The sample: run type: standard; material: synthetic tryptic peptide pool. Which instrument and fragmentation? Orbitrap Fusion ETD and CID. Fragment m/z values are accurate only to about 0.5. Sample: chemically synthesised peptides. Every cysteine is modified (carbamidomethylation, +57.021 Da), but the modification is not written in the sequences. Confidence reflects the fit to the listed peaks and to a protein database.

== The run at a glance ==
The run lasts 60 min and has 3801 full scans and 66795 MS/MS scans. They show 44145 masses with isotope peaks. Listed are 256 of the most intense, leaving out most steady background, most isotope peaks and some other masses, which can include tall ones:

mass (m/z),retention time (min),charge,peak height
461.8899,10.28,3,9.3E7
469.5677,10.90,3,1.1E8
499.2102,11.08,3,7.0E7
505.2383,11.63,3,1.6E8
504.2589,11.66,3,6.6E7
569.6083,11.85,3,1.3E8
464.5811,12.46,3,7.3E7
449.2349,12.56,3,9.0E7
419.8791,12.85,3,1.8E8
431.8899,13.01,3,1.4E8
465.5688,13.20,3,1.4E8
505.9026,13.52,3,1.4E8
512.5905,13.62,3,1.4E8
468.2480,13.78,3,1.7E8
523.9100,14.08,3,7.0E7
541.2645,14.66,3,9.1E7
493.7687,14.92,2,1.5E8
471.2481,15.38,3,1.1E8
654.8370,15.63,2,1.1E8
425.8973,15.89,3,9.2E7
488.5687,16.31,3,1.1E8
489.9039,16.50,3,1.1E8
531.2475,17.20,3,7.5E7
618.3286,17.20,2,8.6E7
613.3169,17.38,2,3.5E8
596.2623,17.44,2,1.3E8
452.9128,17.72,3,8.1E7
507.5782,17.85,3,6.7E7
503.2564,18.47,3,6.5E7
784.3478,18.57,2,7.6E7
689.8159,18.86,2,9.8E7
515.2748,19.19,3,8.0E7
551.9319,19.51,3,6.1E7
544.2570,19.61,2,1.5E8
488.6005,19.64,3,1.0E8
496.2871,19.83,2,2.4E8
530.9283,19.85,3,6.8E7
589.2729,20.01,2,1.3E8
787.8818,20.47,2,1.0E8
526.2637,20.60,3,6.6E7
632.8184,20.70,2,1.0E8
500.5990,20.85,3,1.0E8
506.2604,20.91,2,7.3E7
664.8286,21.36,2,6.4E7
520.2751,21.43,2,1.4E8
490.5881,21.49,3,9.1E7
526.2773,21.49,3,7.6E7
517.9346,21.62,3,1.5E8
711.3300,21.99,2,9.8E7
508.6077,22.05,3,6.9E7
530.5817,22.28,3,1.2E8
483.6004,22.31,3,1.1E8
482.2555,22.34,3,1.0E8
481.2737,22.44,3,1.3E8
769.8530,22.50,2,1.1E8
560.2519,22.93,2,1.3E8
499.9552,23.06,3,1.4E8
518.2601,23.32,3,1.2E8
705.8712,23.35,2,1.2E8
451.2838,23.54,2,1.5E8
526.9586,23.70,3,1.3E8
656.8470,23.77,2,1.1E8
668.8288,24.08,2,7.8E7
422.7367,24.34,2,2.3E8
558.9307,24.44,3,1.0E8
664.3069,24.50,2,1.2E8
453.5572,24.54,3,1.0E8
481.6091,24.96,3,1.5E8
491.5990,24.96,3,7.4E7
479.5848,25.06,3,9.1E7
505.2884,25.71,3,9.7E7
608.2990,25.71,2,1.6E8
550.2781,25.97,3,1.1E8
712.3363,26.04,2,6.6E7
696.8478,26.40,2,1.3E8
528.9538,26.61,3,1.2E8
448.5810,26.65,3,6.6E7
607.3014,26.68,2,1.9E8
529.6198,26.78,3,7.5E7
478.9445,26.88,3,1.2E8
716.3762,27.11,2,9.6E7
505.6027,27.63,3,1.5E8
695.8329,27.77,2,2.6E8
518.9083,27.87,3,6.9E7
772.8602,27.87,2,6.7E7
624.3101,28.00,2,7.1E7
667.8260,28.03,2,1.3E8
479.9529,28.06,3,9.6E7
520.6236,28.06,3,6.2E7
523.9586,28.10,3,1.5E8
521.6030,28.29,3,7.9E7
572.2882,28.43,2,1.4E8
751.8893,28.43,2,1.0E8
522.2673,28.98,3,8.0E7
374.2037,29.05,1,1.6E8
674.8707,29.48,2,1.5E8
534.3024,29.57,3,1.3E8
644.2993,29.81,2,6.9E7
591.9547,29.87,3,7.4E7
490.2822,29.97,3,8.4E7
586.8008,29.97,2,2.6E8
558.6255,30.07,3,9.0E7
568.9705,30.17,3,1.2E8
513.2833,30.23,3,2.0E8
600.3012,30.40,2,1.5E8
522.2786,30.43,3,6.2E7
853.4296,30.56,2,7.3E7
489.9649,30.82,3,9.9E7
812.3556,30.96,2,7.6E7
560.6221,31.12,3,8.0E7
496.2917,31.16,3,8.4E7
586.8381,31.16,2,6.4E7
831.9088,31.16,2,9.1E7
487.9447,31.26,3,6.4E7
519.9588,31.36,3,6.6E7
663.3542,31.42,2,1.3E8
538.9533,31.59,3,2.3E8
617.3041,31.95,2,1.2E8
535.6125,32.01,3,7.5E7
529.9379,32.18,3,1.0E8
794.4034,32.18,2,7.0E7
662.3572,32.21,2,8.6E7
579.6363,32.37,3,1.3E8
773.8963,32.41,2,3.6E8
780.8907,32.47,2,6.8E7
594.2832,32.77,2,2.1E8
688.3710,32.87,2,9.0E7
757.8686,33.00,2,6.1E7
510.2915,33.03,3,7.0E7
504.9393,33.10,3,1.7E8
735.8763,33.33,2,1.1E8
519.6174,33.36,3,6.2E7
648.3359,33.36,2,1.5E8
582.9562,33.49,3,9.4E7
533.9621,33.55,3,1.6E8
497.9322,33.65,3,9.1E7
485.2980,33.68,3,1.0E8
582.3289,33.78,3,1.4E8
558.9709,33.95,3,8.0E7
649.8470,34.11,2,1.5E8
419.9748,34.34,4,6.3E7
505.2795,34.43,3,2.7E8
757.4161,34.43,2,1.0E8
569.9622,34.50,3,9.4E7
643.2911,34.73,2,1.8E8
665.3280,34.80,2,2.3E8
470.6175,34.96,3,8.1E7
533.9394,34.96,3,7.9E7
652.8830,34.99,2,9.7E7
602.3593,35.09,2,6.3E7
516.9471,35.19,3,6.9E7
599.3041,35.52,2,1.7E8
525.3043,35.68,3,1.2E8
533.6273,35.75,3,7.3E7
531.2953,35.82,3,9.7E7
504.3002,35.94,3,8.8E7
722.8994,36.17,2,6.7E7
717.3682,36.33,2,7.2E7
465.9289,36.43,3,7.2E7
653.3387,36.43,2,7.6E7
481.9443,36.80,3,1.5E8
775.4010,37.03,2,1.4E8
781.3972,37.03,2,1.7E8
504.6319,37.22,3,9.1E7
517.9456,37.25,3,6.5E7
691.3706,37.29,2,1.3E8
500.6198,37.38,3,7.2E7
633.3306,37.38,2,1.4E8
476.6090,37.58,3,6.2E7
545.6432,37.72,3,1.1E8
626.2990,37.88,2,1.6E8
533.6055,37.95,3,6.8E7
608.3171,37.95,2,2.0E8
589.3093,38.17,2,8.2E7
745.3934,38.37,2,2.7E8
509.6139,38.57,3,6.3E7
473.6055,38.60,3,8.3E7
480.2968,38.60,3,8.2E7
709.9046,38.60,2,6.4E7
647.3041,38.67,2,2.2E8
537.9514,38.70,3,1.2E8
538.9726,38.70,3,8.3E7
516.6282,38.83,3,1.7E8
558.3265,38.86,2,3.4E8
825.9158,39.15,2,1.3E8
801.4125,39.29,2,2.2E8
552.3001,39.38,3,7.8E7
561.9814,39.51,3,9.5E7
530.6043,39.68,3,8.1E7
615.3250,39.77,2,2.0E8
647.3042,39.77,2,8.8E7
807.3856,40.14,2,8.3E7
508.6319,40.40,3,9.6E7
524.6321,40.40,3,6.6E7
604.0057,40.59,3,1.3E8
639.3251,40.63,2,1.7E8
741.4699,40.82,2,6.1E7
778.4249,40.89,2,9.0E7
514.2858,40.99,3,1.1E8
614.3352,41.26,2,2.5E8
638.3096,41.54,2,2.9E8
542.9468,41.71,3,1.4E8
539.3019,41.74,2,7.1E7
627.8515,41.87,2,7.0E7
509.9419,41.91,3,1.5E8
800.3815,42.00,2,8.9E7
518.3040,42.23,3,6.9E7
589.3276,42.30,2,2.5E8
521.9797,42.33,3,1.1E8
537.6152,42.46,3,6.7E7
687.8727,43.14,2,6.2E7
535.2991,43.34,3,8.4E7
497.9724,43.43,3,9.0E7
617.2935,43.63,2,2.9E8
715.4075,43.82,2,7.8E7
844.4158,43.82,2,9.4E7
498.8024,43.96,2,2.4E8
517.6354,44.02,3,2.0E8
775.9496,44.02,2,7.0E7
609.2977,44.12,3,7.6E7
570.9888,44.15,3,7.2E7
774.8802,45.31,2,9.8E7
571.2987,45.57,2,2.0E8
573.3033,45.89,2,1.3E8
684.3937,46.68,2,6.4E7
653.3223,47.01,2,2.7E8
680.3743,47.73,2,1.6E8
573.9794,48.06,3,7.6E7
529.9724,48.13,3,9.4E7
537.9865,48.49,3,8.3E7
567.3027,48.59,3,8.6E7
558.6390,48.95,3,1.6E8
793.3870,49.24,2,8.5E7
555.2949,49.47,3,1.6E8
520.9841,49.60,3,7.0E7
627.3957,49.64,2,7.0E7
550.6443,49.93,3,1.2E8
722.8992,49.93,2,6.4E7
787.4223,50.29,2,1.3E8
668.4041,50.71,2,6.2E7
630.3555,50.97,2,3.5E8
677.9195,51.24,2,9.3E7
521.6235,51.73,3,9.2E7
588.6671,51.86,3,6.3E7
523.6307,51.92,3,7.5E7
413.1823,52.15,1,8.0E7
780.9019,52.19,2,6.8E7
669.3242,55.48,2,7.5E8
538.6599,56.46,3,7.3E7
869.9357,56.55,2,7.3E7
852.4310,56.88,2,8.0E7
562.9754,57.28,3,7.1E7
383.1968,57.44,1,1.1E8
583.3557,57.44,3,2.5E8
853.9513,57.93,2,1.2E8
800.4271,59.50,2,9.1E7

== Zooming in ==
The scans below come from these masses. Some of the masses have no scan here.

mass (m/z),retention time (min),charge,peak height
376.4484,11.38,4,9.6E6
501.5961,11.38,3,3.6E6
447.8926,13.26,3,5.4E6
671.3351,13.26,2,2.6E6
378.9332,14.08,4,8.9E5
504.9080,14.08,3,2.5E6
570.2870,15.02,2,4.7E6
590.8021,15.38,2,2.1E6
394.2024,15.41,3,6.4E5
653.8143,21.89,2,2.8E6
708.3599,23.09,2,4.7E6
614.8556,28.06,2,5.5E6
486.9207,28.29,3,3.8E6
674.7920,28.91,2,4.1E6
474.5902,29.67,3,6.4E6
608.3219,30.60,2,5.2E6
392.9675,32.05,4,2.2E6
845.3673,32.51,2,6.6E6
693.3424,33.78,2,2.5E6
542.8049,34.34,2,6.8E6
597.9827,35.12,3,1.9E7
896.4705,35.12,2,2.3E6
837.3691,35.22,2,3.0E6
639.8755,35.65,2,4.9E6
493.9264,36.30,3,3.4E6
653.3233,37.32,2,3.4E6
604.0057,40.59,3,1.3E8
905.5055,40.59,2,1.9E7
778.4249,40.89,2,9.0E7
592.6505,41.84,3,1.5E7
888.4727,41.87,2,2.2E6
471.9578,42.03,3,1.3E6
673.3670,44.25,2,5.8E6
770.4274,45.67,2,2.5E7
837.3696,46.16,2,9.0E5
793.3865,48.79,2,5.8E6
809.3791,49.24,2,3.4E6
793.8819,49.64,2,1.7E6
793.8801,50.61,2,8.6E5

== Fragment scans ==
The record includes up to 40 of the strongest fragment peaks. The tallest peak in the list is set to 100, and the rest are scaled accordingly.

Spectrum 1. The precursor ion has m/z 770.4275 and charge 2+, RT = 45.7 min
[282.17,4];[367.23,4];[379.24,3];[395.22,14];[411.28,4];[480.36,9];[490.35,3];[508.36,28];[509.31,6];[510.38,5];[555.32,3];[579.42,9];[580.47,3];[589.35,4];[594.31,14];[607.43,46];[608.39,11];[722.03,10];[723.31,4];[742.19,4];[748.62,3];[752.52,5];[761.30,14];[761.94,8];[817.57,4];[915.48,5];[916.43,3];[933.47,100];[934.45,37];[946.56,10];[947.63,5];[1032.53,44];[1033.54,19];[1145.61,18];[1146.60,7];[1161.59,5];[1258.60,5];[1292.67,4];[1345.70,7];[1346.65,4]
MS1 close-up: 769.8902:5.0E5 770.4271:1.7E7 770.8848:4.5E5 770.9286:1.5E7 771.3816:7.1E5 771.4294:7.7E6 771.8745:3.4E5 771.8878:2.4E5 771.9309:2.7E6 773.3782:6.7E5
Proposed sequence: PPSLIVPLESQMTK (high)
Assignments:
b3: 282.17
a4: 367.23
y3: 379.24
b4: 395.22
a5: 480.36
b5-H2O: 490.35
b5: 508.36
b5 M+1: 509.31
a6: 579.42
b6-H2O: 589.35
y5: 594.31
b6: 607.43
b6 M+1: 608.39
y13^2: 722.03
y6: 723.31
precursor-H2O^2: 761.30
b8: 817.57
y8-H2O: 915.48
y8: 933.47
y8 M+1: 934.45
b9: 946.56
b9 M+1: 947.63
y9: 1032.53
y10: 1145.61
y10 M+1: 1146.60
b11: 1161.59
y11: 1258.60
b12: 1292.67
y12: 1345.70
y12 M+1: 1346.65

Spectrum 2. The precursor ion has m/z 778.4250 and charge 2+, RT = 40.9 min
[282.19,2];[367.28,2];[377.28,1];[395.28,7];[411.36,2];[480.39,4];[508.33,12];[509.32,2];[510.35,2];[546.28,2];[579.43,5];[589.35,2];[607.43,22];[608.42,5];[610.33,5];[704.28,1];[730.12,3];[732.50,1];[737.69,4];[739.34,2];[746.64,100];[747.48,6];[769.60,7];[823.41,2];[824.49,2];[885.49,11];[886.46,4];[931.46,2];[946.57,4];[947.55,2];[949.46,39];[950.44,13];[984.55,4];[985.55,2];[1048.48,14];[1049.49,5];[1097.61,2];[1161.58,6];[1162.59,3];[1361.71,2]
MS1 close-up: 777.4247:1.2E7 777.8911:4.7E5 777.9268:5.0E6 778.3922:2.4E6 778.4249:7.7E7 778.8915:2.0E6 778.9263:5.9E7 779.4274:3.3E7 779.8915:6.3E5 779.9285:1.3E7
Compared with scan 1, this peptide measures about 15.99 Da heavier. Recurring here: scan 1's b3, b5, b6 and b9. Shifted by that mass, divided by the ion's charge: that scan's y5 to 610.33, y6 to 739.34, y8 to 949.46, y9 to 1048.48, y13^2 to 730.12.
Proposed sequence: PPSLIVPLESQM(+15.99)TK (high)
Assignments:
b3: 282.19
a5: 480.39
b5: 508.33
b5 M+1: 509.32
a6: 579.43
b6-H2O: 589.35
b6: 607.43
b6 M+1: 608.42
y5: 610.33
y13^2: 730.12
y6: 739.34
precursor-H2O^2: 769.60
y8-H2O: 931.46
b9: 946.57
b9 M+1: 947.55
y8: 949.46
y8 M+1: 950.44
y9: 1048.48
y9 M+1: 1049.49

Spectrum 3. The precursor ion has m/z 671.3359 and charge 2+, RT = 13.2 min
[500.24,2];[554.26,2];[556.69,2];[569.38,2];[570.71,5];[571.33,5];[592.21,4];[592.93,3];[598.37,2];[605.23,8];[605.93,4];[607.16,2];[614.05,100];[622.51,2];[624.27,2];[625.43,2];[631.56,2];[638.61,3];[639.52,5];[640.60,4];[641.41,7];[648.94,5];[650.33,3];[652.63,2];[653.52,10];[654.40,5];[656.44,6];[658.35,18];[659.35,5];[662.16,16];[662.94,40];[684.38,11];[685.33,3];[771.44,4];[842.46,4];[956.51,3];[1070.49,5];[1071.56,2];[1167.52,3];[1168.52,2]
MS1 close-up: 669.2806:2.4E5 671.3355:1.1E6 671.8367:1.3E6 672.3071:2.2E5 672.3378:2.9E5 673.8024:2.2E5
Proposed sequence: DRNNALPSNNAR (high)
Assignments:
b4: 500.24
b5-NH3: 554.26
b5: 571.33
y11-H2O^2 or y11-NH3^2: 605.23
y11^2: 614.05
y6-NH3: 641.41
a6: 656.44
y6: 658.35
y6 M+1: 659.35
precursor-H2O^2: 662.16
b6: 684.38
b6 M+1: 685.33
y7: 771.44
y8: 842.46
y9: 956.51
y10: 1070.49
y10 M+1: 1071.56
b11: 1167.52
b11 M+1: 1168.52

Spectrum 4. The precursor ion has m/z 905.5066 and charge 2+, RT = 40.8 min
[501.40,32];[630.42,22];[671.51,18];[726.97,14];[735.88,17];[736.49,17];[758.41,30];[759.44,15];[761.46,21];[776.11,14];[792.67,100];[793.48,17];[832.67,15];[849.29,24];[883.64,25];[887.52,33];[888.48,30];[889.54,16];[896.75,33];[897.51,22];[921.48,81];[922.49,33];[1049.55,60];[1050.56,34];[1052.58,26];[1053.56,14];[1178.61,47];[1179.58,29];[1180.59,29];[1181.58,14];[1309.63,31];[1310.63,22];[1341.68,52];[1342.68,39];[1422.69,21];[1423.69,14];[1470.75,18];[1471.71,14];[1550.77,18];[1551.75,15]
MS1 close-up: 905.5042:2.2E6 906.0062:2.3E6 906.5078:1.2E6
Proposed sequence: LLLEYEKYQELQLK (high)
Assignments:
y4: 501.40
y5: 630.42
y10^2: 671.51
y11-H2O^2: 726.97
y11^2: 735.88
y6: 758.41
y6 M+1: 759.44
b6: 761.46
b12^2: 776.11
y12^2: 792.67
b13^2: 832.67
precursor-H2O^2: 896.75
y7: 921.48
y7 M+1: 922.49
y8: 1049.55
y8 M+1: 1050.56
b8: 1052.58
b8 M+1: 1053.56
y9: 1178.61
y9 M+1: 1179.58
b10: 1309.63
b10 M+1: 1310.63
y10: 1341.68
y10 M+1: 1342.68
b11: 1422.69
b11 M+1: 1423.69
y11: 1470.75
y11 M+1: 1471.71
b12: 1550.77
b12 M+1: 1551.75

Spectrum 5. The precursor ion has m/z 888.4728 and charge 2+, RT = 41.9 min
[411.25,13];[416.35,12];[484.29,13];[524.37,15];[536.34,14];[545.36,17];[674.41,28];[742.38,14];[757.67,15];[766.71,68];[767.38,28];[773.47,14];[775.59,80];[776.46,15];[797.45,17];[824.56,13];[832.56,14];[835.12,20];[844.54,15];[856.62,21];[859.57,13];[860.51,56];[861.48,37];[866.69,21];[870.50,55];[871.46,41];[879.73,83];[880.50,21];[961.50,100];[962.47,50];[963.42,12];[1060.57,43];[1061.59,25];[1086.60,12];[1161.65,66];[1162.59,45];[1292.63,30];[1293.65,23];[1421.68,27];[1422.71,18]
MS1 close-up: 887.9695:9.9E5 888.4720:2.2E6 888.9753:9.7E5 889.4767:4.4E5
Proposed sequence: LIQEMTVTWEEKLR (high)
Assignments:
y3: 416.35
b4: 484.29
y4: 545.36
y5: 674.41
y12^2: 775.59
b7-H2O: 797.45
y6: 860.51
y6 M+1: 861.48
precursor-H2O^2: 879.73
y7: 961.50
y7 M+1: 962.47
y8: 1060.57
y8 M+1: 1061.59
y9: 1161.65
y9 M+1: 1162.59
y10: 1292.63
y10 M+1: 1293.65
y11: 1421.68
y11 M+1: 1422.71

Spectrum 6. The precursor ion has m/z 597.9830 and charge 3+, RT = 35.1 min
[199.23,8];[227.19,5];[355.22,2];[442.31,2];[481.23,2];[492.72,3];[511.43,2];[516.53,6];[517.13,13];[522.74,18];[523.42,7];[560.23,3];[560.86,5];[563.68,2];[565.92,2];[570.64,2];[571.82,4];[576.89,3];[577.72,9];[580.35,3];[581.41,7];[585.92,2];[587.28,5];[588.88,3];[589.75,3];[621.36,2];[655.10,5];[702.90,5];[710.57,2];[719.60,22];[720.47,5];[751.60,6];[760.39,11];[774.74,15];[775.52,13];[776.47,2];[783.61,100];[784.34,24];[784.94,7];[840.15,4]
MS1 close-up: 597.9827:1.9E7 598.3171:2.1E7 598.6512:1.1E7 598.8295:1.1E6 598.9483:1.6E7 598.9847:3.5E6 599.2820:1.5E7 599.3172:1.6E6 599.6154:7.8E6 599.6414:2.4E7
Proposed sequence: LIQEM(+15.99)TVTWEEKLR (fairly high)
Assignments:
a2: 199.23
b2: 227.19
b3: 355.22
y7^2: 481.23
y12^3: 522.74
y9^2: 581.41
y10^2: 655.10
y11^2: 719.60
y12-H2O^2 or y12-NH3^2: 774.74
y12^2: 783.61
y13^2: 840.15

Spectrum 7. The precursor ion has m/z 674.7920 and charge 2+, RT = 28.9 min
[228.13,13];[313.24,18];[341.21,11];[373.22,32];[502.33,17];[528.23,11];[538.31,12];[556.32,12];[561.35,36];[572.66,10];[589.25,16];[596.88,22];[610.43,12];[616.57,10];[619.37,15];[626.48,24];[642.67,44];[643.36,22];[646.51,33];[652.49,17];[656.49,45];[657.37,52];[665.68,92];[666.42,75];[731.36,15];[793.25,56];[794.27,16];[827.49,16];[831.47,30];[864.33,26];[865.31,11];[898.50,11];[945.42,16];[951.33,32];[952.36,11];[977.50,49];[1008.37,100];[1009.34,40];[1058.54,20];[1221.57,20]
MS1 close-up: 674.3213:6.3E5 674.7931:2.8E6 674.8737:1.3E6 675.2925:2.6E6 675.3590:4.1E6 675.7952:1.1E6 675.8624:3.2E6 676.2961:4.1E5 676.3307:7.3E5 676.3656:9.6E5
Proposed sequence: VGAIGSAGM(+15.99)SHCW (high)
Assignments:
b3: 228.13
a4: 313.24
b4: 341.21
y3: 502.33
b7-H2O: 538.31
b7: 556.32
y10^2: 561.35
y4: 589.25
y11^2: 596.88
precursor-H2O^2: 665.68
y6: 793.25
y6 M+1: 794.27
y7: 864.33
y7 M+1: 865.31
y8: 951.33
y8 M+1: 952.36
y9: 1008.37
y9 M+1: 1009.34

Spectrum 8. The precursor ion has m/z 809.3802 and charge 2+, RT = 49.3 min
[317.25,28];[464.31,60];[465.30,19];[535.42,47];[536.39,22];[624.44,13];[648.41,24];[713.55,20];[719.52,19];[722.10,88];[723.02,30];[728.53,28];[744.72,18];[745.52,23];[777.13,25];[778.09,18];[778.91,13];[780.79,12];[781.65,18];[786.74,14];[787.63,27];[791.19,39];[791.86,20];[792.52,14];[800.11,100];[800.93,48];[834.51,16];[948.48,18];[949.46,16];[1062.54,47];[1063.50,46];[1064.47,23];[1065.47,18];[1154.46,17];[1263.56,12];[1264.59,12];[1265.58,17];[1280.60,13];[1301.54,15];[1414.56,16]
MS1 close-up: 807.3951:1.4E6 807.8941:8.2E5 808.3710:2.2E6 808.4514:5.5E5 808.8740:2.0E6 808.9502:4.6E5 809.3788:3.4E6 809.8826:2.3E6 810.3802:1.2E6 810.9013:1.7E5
Proposed sequence: SSYW(+31.99)NNDALAFLGK (fairly high)
Assignments:
y3: 317.25
y4: 464.31
y4 M+1: 465.30
y5: 535.42
y5 M+1: 536.39
y6: 648.41
y12-H2O^2: 713.55
y7: 719.52
precursor-H2O^2: 800.11
y8: 834.51
y9: 948.48
y10: 1062.54
b10: 1154.46
y11-NH3: 1263.56
y11: 1280.60
b11: 1301.54
b12: 1414.56

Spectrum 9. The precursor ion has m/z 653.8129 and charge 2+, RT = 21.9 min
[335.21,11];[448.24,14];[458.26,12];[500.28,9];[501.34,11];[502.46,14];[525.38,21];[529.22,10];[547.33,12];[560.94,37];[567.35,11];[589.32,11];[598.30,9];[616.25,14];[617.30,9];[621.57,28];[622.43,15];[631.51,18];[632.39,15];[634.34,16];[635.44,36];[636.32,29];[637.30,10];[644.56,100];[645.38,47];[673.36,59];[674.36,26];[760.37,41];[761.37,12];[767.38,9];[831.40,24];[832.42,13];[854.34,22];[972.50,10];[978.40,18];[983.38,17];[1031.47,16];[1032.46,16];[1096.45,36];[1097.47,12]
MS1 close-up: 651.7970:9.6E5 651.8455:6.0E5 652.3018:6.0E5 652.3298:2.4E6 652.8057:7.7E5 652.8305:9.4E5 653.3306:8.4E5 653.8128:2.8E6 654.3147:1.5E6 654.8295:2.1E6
Proposed sequence: SVAAM(+15.99)ASPQLCR (fairly high)
Assignments:
y2: 335.21
y3: 448.24
b5-H2O: 458.26
y9^2: 525.38
b6-H2O: 529.22
b6: 547.33
y10^2: 560.94
b7-H2O: 616.25
b7: 634.34
precursor-H2O^2: 644.56
y5: 673.36
y5 M+1: 674.36
y6: 760.37
y6 M+1: 761.37
y7: 831.40
y7 M+1: 832.42
b10: 972.50
y8: 978.40
y9-H2O: 1031.47

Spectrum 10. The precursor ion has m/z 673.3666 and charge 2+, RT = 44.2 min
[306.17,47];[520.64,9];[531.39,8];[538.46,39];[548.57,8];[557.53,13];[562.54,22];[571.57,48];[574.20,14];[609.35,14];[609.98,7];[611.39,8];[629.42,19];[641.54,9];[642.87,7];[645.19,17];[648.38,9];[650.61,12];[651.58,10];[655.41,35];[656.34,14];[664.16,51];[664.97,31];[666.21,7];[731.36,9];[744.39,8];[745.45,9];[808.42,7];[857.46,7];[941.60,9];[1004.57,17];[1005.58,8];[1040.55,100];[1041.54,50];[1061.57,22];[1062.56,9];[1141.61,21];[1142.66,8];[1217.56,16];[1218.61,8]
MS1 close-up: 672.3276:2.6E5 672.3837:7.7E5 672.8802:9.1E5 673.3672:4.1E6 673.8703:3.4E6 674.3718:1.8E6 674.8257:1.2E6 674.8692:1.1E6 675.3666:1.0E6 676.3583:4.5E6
Proposed sequence: AGGVGPVQKFVTW (high)
Assignments:
y2: 306.17
y9^2: 531.39
b7: 538.46
b12^2: 571.57
y11^2: 609.35
b8-H2O: 648.38
precursor-H2O^2: 664.16
y6: 808.42
b10: 941.60
y8: 1004.57
y8 M+1: 1005.58
b11: 1040.55
b11 M+1: 1041.54
y9: 1061.57
y9 M+1: 1062.56
b12: 1141.61
y11: 1217.56
y11 M+1: 1218.61

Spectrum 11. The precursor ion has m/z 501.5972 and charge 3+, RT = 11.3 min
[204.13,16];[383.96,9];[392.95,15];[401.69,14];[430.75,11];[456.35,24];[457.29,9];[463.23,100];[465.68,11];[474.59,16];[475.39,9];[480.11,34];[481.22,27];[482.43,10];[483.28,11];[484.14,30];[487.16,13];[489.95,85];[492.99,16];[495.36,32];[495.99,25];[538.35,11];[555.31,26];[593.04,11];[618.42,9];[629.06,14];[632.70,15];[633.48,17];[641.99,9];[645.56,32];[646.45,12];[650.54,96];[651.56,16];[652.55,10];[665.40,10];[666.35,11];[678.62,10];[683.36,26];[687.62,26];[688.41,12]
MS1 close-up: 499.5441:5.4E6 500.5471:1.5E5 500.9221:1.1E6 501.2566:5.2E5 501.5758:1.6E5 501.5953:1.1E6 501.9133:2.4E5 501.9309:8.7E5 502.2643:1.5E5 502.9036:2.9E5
Proposed sequence: FVRSQTTQVHDGK (high)
Assignments:
y2: 204.13
y7^2: 392.95
y4: 456.35
y4 M+1: 457.29
y5: 555.31
b10^2: 593.04
b5: 618.42
y11^2: 629.06
b11^2: 650.54
y6-NH3: 666.35
y6: 683.36

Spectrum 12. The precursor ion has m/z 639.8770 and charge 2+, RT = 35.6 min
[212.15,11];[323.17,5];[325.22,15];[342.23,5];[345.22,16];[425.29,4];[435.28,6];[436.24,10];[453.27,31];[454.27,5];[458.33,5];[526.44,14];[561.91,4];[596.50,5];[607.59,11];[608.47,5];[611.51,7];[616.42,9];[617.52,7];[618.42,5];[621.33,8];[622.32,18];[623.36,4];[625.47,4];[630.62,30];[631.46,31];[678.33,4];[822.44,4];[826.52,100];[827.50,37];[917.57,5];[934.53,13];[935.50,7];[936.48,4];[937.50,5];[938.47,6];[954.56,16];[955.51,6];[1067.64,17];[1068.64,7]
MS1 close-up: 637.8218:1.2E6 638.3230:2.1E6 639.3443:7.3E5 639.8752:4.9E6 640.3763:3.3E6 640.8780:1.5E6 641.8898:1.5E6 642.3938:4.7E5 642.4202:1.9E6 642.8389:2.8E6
Proposed sequence: PNLQPISALPTK (high)
Assignments:
b2: 212.15
b3: 325.22
y3: 345.22
a4: 425.29
b4-H2O: 435.28
b4-NH3: 436.24
b4: 453.27
b4 M+1: 454.27
y4: 458.33
y6: 616.42
precursor-H2O^2: 630.62
y8: 826.52
y8 M+1: 827.50
b9-NH3: 917.57
b9: 934.53
b9 M+1: 935.50
y9-NH3: 937.50
y9: 954.56
y9 M+1: 955.51
y10: 1067.64
y10 M+1: 1068.64

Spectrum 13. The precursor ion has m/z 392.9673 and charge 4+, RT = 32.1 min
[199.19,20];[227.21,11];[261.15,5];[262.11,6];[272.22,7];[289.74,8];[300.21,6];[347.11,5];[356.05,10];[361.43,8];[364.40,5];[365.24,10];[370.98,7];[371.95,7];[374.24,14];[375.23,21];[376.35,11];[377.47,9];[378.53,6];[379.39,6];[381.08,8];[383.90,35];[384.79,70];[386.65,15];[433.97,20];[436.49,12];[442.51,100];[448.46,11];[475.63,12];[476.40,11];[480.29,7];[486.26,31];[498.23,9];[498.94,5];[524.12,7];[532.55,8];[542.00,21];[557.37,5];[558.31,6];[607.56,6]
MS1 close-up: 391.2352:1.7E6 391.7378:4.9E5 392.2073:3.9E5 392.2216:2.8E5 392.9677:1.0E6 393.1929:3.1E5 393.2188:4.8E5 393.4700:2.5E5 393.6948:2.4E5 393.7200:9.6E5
Proposed sequence: no confident match

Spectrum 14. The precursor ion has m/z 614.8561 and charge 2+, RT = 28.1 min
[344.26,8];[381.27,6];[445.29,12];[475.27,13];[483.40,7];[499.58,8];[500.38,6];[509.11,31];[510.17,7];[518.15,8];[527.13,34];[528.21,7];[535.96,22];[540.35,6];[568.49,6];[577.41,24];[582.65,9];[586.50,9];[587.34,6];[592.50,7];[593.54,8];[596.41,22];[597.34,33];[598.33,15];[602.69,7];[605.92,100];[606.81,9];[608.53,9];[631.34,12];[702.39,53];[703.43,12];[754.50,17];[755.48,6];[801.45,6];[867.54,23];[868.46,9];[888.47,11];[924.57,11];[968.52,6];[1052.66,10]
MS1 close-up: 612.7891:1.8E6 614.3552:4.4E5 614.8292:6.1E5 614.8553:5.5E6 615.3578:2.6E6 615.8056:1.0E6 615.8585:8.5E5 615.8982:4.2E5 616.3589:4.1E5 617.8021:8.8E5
Proposed sequence: VLQSVARIGQTG (high)
Assignments:
y4-H2O: 344.26
y5: 475.27
y10^2: 509.11
b5 or b10^2: 527.13
b11^2: 577.41
precursor-H2O^2: 605.92
y6: 631.34
y7: 702.39
y7 M+1: 703.43
b7: 754.50
b7 M+1: 755.48
y8: 801.45
b8: 867.54
b8 M+1: 868.46
y9: 888.47
b9: 924.57
b10: 1052.66

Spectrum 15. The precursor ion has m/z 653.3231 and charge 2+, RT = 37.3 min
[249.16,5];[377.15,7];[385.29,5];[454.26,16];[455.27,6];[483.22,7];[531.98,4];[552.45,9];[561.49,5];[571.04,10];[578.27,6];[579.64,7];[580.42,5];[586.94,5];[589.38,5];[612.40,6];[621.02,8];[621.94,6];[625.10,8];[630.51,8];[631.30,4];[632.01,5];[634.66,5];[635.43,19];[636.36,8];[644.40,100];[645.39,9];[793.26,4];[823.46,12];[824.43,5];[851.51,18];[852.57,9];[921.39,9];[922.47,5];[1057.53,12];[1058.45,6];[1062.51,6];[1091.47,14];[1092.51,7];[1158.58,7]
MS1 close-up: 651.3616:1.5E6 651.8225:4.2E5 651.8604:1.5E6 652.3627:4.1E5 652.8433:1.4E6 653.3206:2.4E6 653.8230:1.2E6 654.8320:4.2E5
Proposed sequence: TLGIKYFSM(+15.99)TE (high)
Assignments:
y2: 249.16
b4: 385.29
y4: 483.22
precursor-H2O^2: 644.40
y6: 793.26
b7: 823.46
b7 M+1: 824.43
y7: 921.39
y7 M+1: 922.47
b9: 1057.53
b9 M+1: 1058.45
y9: 1091.47
y9 M+1: 1092.51
b10: 1158.58

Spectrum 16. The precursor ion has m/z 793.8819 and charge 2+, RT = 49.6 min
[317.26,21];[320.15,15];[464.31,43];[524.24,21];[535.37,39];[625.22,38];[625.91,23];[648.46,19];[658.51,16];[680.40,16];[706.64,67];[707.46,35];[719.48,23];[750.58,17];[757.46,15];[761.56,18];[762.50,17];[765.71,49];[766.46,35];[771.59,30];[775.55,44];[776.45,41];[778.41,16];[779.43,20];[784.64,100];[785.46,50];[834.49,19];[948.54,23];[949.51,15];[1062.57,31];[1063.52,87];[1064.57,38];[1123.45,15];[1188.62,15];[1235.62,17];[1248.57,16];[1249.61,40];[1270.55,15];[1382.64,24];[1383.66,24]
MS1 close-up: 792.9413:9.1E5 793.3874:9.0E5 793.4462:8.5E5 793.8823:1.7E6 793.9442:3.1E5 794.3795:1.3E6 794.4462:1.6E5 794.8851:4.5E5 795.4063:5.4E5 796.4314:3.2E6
Compared with scan 8, this peptide measures about 31.00 Da lighter. Shared peaks include that scan's y3, y4, y5, y6, y7 and y8. Moved by the same mass: scan 8's b10 to 1123.45, b11 to 1270.55, b12 to 1383.66, y11 to 1249.61.
Proposed sequence: SSYWNN(+0.98)DALAFLGK (medium) / SSYWN(+0.98)NDALAFLGK (very low)
Localization is not certain.
Assignments for the first candidate:
y3: 317.26
b3-H2O: 320.15
y4: 464.31
b4: 524.24
y5: 535.37
y11^2: 625.22
y6: 648.46
y7: 719.48
y13^2: 750.58
precursor-H2O^2: 784.64
y8: 834.49
y9: 949.51
y10: 1063.52
y10 M+1: 1064.57
b10: 1123.45
y11: 1249.61
b11: 1270.55
b12: 1383.66

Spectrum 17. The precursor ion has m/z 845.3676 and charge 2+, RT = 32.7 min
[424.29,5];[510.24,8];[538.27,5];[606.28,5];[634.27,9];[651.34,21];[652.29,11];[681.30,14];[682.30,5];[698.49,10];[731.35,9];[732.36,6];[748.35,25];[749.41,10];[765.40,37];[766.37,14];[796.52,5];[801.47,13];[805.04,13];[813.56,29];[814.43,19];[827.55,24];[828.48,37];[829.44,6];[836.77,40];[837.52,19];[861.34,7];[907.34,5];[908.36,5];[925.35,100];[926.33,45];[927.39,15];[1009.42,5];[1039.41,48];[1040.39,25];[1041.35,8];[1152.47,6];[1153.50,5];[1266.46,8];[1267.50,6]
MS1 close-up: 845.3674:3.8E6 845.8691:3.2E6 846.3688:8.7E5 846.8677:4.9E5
Proposed sequence: FFENLNPM(+15.99)GNSM(+15.99)EK (high)
Assignments:
b3: 424.29
y4: 510.24
b4: 538.27
y5-H2O: 606.28
b5-NH3: 634.27
b5: 651.34
b5 M+1: 652.29
y6: 681.30
y6 M+1: 682.30
y12^2: 698.49
b6-NH3: 748.35
b6-NH3 M+1: 749.41
b6: 765.40
b6 M+1: 766.37
y7: 828.48
y7 M+1: 829.44
precursor-H2O^2: 836.77
y8-H2O: 907.34
y8: 925.35
y8 M+1: 926.33
b8: 1009.42
y9: 1039.41
y9 M+1: 1040.39
y10: 1152.47
y10 M+1: 1153.50
y11: 1266.46
b11: 1267.50

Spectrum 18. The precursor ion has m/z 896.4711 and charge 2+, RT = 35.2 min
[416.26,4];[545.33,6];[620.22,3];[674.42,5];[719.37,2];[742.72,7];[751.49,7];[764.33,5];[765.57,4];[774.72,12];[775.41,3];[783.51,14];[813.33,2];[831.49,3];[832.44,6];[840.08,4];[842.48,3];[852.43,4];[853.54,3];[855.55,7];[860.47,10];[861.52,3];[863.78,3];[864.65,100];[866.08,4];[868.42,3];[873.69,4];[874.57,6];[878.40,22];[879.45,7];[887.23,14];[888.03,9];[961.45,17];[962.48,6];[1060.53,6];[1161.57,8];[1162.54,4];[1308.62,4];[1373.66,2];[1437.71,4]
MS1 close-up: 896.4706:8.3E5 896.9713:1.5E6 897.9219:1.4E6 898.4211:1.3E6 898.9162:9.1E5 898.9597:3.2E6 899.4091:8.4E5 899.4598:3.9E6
Same neutral mass as scan 6, at another charge and at about the same time. Shared peaks include scan 6's y11^2, y12^2 and y13^2.
Proposed sequence: LIQEM(+15.99)TVTWEEKLR (high)
Assignments:
y3: 416.26
y4: 545.33
y5: 674.42
y11^2: 719.37
y12^2: 783.51
b7-H2O: 813.33
b7: 831.49
y13^2: 840.08
y6-H2O: 842.48
y6: 860.47
y6 M+1: 861.52
precursor-H2O^2: 887.23
y7: 961.45
y7 M+1: 962.48
y8: 1060.53
y9: 1161.57
y9 M+1: 1162.54
y10: 1308.62
y11: 1437.71

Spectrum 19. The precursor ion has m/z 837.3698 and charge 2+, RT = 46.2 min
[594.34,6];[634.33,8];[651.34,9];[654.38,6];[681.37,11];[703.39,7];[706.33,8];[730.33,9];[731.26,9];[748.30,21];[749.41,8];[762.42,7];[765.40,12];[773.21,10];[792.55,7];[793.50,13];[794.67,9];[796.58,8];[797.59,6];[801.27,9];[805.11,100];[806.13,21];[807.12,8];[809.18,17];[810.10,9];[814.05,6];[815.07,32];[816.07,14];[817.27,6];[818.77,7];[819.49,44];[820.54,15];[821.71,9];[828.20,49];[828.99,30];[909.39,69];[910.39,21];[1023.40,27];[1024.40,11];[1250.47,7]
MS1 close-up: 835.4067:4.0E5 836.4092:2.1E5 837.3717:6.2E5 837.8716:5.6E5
Compared with scan 17, this peptide measures about 16.00 Da lighter. The peaks in common include that scan's b5, b6 and y6. Moved by the same mass: scan 17's y8 to 909.39, y9 to 1023.40, y11 to 1250.47.
Proposed sequence: FFENLNPMGNSM(+15.99)EK (fairly high) / FFENLNPM(+15.99)GNSMEK (very low)
Localization is not certain.
Assignments for the first candidate:
b5-NH3: 634.33
b5: 651.34
y6: 681.37
b6-NH3: 748.30
b6-NH3 M+1: 749.41
b6: 765.40
precursor-H2O^2: 828.20
y8: 909.39
y8 M+1: 910.39
y9: 1023.40
y9 M+1: 1024.40
y11: 1250.47

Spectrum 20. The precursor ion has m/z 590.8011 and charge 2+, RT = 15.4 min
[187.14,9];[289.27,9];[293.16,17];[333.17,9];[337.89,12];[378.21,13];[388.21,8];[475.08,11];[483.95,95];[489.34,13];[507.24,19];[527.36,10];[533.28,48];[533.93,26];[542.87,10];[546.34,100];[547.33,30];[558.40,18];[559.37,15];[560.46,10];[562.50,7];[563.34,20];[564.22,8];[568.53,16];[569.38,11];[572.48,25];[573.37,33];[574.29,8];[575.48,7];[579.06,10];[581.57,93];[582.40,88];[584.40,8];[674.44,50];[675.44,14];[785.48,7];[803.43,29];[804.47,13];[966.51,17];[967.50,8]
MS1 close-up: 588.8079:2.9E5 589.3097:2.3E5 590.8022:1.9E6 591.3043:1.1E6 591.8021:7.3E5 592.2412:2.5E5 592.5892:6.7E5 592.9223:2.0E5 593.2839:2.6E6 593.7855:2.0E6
Proposed sequence: DVYEKGTVGGR (high)
Assignments:
a2: 187.14
y3: 289.27
y7^2 or b6-H2O^2: 337.89
b3: 378.21
y4: 388.21
y9^2: 483.95
y5: 489.34
b4: 507.24
y10^2: 533.28
y6: 546.34
y6 M+1: 547.33
precursor-H2O^2: 581.57
y7: 674.44
y7 M+1: 675.44
y8-H2O: 785.48
y8: 803.43
y8 M+1: 804.47
y9: 966.51
y9 M+1: 967.50

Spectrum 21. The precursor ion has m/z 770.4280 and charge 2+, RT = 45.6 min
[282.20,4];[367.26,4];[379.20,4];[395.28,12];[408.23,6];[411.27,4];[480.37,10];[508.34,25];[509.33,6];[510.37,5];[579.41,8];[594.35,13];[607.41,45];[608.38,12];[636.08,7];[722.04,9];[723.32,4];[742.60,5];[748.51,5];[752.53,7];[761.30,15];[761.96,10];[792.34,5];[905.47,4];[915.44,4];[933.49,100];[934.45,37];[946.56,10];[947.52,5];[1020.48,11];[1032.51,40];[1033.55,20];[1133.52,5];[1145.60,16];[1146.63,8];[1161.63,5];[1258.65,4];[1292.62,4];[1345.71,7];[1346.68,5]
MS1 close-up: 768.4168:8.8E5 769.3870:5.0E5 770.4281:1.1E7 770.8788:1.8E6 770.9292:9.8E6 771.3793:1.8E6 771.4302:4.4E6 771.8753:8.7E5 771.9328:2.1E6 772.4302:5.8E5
Same precursor as scan 1 and at about the same time. Shared peaks include scan 1's y5, y6, y8, y9, y10, y11, y12 and y13^2.
Proposed sequence: PPSLIVPLESQMTK (high)
Assignments:
b3: 282.20
a4: 367.26
y3: 379.20
b4: 395.28
a5: 480.37
b5: 508.34
b5 M+1: 509.33
a6: 579.41
y5: 594.35
b6: 607.41
b6 M+1: 608.38
y13^2: 722.04
y6: 723.32
precursor-H2O^2: 761.30
y8-H2O: 915.44
y8: 933.49
y8 M+1: 934.45
b9: 946.56
b9 M+1: 947.52
y9: 1032.51
y10: 1145.60
y10 M+1: 1146.63
b11: 1161.63
y11: 1258.65
b12: 1292.62
y12: 1345.71
y12 M+1: 1346.68

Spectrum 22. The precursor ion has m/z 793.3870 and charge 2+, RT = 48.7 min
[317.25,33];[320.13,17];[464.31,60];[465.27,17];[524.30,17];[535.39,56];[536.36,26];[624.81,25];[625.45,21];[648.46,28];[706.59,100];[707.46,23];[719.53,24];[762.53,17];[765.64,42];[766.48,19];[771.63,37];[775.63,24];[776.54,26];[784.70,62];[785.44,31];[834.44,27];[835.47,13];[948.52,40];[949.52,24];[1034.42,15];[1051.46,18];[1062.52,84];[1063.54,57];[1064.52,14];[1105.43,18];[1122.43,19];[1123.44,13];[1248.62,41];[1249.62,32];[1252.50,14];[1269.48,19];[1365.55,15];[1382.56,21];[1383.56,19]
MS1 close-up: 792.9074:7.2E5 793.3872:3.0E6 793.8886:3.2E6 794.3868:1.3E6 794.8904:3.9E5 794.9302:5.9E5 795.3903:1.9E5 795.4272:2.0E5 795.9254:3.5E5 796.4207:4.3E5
Against scan 8, the neutral mass is about 31.99 Da lighter. Shared peaks include scan 8's y3, y4, y5, y6, y7, y8, y9 and y10. Shifted by that mass: that scan's b10 to 1122.43, b11 to 1269.48, b12 to 1382.56, y11 to 1248.62.
Proposed sequence: SSYWNNDALAFLGK (high)
Assignments:
y3: 317.25
b3-H2O: 320.13
y4: 464.31
y4 M+1: 465.27
b4: 524.30
y5: 535.39
y5 M+1: 536.36
y11^2: 624.81
y6: 648.46
y12^2: 706.59
y7: 719.53
precursor-H2O^2: 784.70
y8: 834.44
y8 M+1: 835.47
y9: 948.52
y9 M+1: 949.52
b9-NH3: 1034.42
b9: 1051.46
y10: 1062.52
y10 M+1: 1063.54
b10-NH3: 1105.43
b10: 1122.43
b10 M+1: 1123.44
y11: 1248.62
y11 M+1: 1249.62
b11-NH3: 1252.50
b11: 1269.48
b12-NH3: 1365.55
b12: 1382.56
b12 M+1: 1383.56

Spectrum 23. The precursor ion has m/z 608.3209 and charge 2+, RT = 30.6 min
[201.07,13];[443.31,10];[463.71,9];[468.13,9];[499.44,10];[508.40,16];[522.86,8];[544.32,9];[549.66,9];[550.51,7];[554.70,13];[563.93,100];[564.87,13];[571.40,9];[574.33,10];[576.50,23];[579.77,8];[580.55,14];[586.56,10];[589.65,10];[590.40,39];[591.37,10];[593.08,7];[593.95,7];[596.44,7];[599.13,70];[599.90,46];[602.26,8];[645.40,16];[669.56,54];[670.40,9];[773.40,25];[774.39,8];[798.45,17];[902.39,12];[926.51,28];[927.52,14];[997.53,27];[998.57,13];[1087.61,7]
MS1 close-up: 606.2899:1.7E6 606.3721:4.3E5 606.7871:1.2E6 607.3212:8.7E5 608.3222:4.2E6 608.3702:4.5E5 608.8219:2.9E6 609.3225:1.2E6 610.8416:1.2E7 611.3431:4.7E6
Proposed sequence: LSLEGAARGAAEA (high)
Assignments:
b2 or y2-H2O: 201.07
b4: 443.31
b10^2: 463.71
b11^2 or y11-H2O^2: 499.44
y11^2: 508.40
b12^2: 563.93
b6: 571.40
y6: 574.33
precursor-H2O^2: 599.13
y7: 645.40
y9: 773.40
y9 M+1: 774.39
b8: 798.45
y10: 902.39
b10: 926.51
b10 M+1: 927.52
b11: 997.53
b11 M+1: 998.57

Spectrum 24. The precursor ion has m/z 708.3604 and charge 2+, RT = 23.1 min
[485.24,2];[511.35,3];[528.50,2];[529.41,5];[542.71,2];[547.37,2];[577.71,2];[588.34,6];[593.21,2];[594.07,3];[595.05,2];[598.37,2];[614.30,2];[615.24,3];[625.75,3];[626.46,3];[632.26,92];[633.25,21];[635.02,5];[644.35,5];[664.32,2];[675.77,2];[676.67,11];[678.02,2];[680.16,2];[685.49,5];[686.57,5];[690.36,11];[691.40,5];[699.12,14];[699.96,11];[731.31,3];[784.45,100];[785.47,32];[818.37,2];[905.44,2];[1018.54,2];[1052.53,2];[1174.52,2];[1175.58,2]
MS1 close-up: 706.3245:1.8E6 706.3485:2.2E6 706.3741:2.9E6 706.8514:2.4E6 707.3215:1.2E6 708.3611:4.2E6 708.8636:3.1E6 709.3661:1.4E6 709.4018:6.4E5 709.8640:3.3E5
Proposed sequence: LQRISSVPGNSEE (high)
Assignments:
b4: 511.35
b5: 598.37
y6-H2O: 614.30
y6-NH3: 615.24
y6: 632.26
y6 M+1: 633.25
b6: 685.49
precursor-H2O^2: 699.12
y7: 731.31
b7: 784.45
b7 M+1: 785.47
b10: 1052.53

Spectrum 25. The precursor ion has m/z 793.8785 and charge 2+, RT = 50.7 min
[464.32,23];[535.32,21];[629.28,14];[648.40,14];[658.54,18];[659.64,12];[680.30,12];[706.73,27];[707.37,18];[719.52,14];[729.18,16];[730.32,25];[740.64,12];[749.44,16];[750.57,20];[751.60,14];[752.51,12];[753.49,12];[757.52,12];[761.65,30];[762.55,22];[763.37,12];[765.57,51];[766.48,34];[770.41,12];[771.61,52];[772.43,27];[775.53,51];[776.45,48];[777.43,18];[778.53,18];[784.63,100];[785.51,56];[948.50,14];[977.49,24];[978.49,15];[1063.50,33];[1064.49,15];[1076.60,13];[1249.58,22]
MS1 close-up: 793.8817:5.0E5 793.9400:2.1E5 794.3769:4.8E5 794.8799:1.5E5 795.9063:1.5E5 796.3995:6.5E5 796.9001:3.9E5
Against scan 22, the neutral mass is about 0.98 Da heavier. Recurring here: scan 22's y4, y5, y6, y7, y9 and y12^2.
Proposed sequence: SSYWN(+0.98)NDALAFLGK (fairly high) / SSYWNN(+0.98)DALAFLGK (very low)
Localization is not certain.
Assignments for the first candidate:
y4: 464.32
y5: 535.32
y6: 648.40
y12^2: 706.73
y7: 719.52
y13^2: 750.57
b6: 753.49
precursor-H2O^2: 784.63
y9: 948.50
y10: 1063.50
y10 M+1: 1064.49
y11: 1249.58

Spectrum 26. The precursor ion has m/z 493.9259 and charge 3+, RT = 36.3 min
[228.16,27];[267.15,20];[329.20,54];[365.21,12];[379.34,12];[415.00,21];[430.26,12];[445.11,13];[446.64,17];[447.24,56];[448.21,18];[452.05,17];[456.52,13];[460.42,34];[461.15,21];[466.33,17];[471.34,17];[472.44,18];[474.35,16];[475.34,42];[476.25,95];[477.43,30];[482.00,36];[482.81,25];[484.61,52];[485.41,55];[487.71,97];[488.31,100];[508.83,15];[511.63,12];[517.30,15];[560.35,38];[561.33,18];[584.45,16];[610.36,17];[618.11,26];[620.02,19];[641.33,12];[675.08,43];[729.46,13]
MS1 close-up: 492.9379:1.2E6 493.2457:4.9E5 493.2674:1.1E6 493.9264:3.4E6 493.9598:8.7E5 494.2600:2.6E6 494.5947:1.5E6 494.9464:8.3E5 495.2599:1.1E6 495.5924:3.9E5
Proposed sequence: MNLRELYLADNK (high)
Assignments:
b2-H2O: 228.16
b6^2: 379.34
y4-NH3: 430.26
y4: 447.24
y4 M+1: 448.21
precursor-H2O^3: 488.31
b8^2: 517.30
y5: 560.35
b10^2: 610.36
y10^2: 618.11
y11^2: 675.08

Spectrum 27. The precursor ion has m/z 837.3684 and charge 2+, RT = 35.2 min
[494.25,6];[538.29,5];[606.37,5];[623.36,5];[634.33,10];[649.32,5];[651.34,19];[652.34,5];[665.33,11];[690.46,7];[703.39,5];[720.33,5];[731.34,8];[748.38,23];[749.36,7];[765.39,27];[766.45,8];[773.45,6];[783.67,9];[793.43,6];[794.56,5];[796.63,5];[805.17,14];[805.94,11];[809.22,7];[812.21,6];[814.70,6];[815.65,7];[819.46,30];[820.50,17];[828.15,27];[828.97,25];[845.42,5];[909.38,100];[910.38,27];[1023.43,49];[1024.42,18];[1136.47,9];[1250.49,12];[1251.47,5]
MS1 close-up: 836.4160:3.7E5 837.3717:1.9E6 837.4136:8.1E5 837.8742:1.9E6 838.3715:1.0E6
Same precursor as scan 19, but 11 min earlier. A modification may sit on another residue here, which would move the fragments between the two sites. The peaks in common include that scan's b5, b6, y8 and y9.
Proposed sequence: FFENLNPM(+15.99)GNSMEK (medium) / FFENLNPMGNSM(+15.99)EK (very low)
Localization is not certain.
Assignments for the first candidate:
y4: 494.25
b4: 538.29
a5: 623.36
b5-NH3: 634.33
b5: 651.34
b5 M+1: 652.34
y6: 665.33
y12^2: 690.46
b6-NH3: 748.38
b6-NH3 M+1: 749.36
b6: 765.39
b6 M+1: 766.45
y7: 812.21
precursor-H2O^2: 828.15
b7-NH3: 845.42
y8: 909.38
y8 M+1: 910.38
y9: 1023.43
y9 M+1: 1024.42
y10: 1136.47
y11 or b11-NH3: 1250.49

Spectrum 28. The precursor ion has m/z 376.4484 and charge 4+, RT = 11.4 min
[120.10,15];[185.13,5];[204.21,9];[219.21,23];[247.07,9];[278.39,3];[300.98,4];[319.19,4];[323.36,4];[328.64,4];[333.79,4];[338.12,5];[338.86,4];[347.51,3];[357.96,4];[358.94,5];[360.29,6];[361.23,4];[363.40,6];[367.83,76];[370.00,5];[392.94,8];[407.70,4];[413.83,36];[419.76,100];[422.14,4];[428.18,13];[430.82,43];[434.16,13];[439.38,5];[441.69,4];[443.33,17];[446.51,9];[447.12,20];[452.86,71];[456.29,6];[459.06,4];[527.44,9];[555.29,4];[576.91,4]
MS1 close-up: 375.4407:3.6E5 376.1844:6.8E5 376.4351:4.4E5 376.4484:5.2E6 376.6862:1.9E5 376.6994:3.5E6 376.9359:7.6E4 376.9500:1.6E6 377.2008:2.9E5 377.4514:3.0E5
The same neutral mass as scan 11, in a different charge state and at about the same time. Recurring here: scan 11's y2, y4, y5 and y7^2.
Proposed sequence: FVRSQTTQVHDGK (high)
Assignments:
F immonium: 120.10
y2: 204.21
a2: 219.21
b2: 247.07
y3: 319.19
b6^2: 360.29
y10^3: 367.83
y7^2: 392.94
y11^3: 419.76
b11^3 or y8-H2O^2: 434.16
y8^2: 443.33
y12^3: 452.86
y4: 456.29
y5: 555.29

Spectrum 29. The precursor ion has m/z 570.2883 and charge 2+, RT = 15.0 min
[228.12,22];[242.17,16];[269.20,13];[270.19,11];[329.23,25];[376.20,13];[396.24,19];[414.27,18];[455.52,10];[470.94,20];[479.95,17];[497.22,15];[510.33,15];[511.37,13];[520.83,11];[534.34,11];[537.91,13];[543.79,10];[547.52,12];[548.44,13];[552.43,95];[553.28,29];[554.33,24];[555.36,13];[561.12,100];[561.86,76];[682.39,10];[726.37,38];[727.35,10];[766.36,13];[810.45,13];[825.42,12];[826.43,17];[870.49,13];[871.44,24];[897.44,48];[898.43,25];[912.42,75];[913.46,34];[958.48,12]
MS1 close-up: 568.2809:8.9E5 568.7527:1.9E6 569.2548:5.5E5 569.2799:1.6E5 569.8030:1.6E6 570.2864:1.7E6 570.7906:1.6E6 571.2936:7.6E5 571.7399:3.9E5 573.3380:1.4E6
Proposed sequence: VQSVSQNKSY (high)
Assignments:
b2: 228.12
y2: 269.20
b4-H2O: 396.24
b4: 414.27
y9^2: 520.83
precursor-H2O^2: 561.12
y6: 726.37
y6 M+1: 727.35
y7: 825.42
b8: 871.44
y8: 912.42
y8 M+1: 913.46
b9: 958.48

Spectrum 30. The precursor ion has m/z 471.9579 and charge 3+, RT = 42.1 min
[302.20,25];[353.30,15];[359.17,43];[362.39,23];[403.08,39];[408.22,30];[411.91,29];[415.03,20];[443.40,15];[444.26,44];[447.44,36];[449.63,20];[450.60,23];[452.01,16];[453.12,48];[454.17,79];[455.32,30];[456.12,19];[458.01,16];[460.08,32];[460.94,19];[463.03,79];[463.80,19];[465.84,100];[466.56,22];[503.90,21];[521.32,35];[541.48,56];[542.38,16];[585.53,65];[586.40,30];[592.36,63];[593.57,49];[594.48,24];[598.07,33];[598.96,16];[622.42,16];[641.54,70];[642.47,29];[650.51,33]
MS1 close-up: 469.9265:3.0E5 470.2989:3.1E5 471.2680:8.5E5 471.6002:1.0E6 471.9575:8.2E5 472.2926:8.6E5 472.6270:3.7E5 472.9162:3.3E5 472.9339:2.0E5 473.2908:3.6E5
Proposed sequence: PVRGVLTVALFNK (high)
Assignments:
b3: 353.30
b7^2: 362.39
y3: 408.22
b8^2: 411.91
b9^2: 447.44
b10^2: 503.90
y4: 521.32
y5: 592.36
b6: 622.42

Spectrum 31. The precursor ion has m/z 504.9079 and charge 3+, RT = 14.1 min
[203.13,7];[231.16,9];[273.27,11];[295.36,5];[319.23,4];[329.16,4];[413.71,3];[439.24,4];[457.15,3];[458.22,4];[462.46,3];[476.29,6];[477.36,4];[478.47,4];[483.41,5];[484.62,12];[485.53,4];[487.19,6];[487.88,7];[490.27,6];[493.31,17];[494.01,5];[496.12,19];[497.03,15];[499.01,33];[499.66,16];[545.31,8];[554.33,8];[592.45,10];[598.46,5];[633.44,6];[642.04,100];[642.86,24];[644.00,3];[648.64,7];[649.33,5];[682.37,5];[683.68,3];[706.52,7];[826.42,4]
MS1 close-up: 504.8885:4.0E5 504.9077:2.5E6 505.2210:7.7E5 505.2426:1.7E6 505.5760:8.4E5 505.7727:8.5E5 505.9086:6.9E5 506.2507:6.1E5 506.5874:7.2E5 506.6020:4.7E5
Proposed sequence: TESARYTDAHYAK (high)
Assignments:
a2: 203.13
b2: 231.16
b5^2: 273.27
y8^2: 484.62
precursor-H2O^3: 499.01
b5: 545.31
y10^2: 598.46
y11^2: 642.04
y12^2: 706.52

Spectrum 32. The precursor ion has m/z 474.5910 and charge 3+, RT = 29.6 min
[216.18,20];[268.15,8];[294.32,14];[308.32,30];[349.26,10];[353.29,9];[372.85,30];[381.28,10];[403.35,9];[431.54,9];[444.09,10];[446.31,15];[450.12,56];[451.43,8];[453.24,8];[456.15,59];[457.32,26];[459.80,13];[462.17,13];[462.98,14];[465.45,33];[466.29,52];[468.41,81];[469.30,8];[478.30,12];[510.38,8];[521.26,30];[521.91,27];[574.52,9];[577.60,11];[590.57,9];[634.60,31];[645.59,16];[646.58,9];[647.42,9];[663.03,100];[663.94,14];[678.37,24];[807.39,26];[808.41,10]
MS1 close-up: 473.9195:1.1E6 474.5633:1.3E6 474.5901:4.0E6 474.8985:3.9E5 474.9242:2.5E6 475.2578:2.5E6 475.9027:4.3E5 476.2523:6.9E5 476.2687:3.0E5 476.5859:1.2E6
Proposed sequence: PGLLPHEFQQQK (high)
Assignments:
b3: 268.15
b6^2: 308.32
a4: 353.29
b7^2: 372.85
b4: 381.28
y3: 403.35
b8^2: 446.31
b5: 478.30
b9^2: 510.38
y8^2: 521.26
b10^2: 574.52
y10^2: 634.60
y11^2: 663.03
y5: 678.37
y6: 807.39
y6 M+1: 808.41

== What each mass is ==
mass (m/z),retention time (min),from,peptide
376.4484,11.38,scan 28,FVRSQTTQVHDGK
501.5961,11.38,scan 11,FVRSQTTQVHDGK
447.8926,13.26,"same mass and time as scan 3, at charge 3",DRNNALPSNNAR
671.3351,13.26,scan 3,DRNNALPSNNAR
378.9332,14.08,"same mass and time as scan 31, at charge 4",TESARYTDAHYAK
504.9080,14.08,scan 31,TESARYTDAHYAK
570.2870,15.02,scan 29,VQSVSQNKSY
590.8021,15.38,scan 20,DVYEKGTVGGR
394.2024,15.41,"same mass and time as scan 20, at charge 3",DVYEKGTVGGR
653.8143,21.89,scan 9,SVAAM(+15.99)ASPQLCR
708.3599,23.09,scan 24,LQRISSVPGNSEE
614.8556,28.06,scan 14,VLQSVARIGQTG
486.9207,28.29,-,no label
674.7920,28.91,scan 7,VGAIGSAGM(+15.99)SHCW
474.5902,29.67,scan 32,PGLLPHEFQQQK
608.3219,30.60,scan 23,LSLEGAARGAAEA
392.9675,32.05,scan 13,no label
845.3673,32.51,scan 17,FFENLNPM(+15.99)GNSM(+15.99)EK
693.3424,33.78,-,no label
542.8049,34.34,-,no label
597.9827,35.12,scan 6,LIQEM(+15.99)TVTWEEKLR
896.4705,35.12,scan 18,LIQEM(+15.99)TVTWEEKLR
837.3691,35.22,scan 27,FFENLNPM(+15.99)GNSMEK (site uncertain)
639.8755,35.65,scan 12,PNLQPISALPTK
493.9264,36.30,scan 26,MNLRELYLADNK
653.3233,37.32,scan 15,TLGIKYFSM(+15.99)TE
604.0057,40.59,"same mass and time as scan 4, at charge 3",LLLEYEKYQELQLK
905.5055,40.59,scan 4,LLLEYEKYQELQLK
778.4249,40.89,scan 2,PPSLIVPLESQM(+15.99)TK
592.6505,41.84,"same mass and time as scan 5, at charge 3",LIQEMTVTWEEKLR
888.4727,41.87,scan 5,LIQEMTVTWEEKLR
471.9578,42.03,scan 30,PVRGVLTVALFNK
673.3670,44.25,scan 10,AGGVGPVQKFVTW
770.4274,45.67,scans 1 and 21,PPSLIVPLESQMTK
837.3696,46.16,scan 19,FFENLNPMGNSM(+15.99)EK (site uncertain)
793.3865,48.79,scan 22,SSYWNNDALAFLGK
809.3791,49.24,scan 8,SSYW(+31.99)NNDALAFLGK
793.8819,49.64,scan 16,SSYWNN(+0.98)DALAFLGK (site uncertain)
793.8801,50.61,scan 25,SSYWN(+0.98)NDALAFLGK (site uncertain)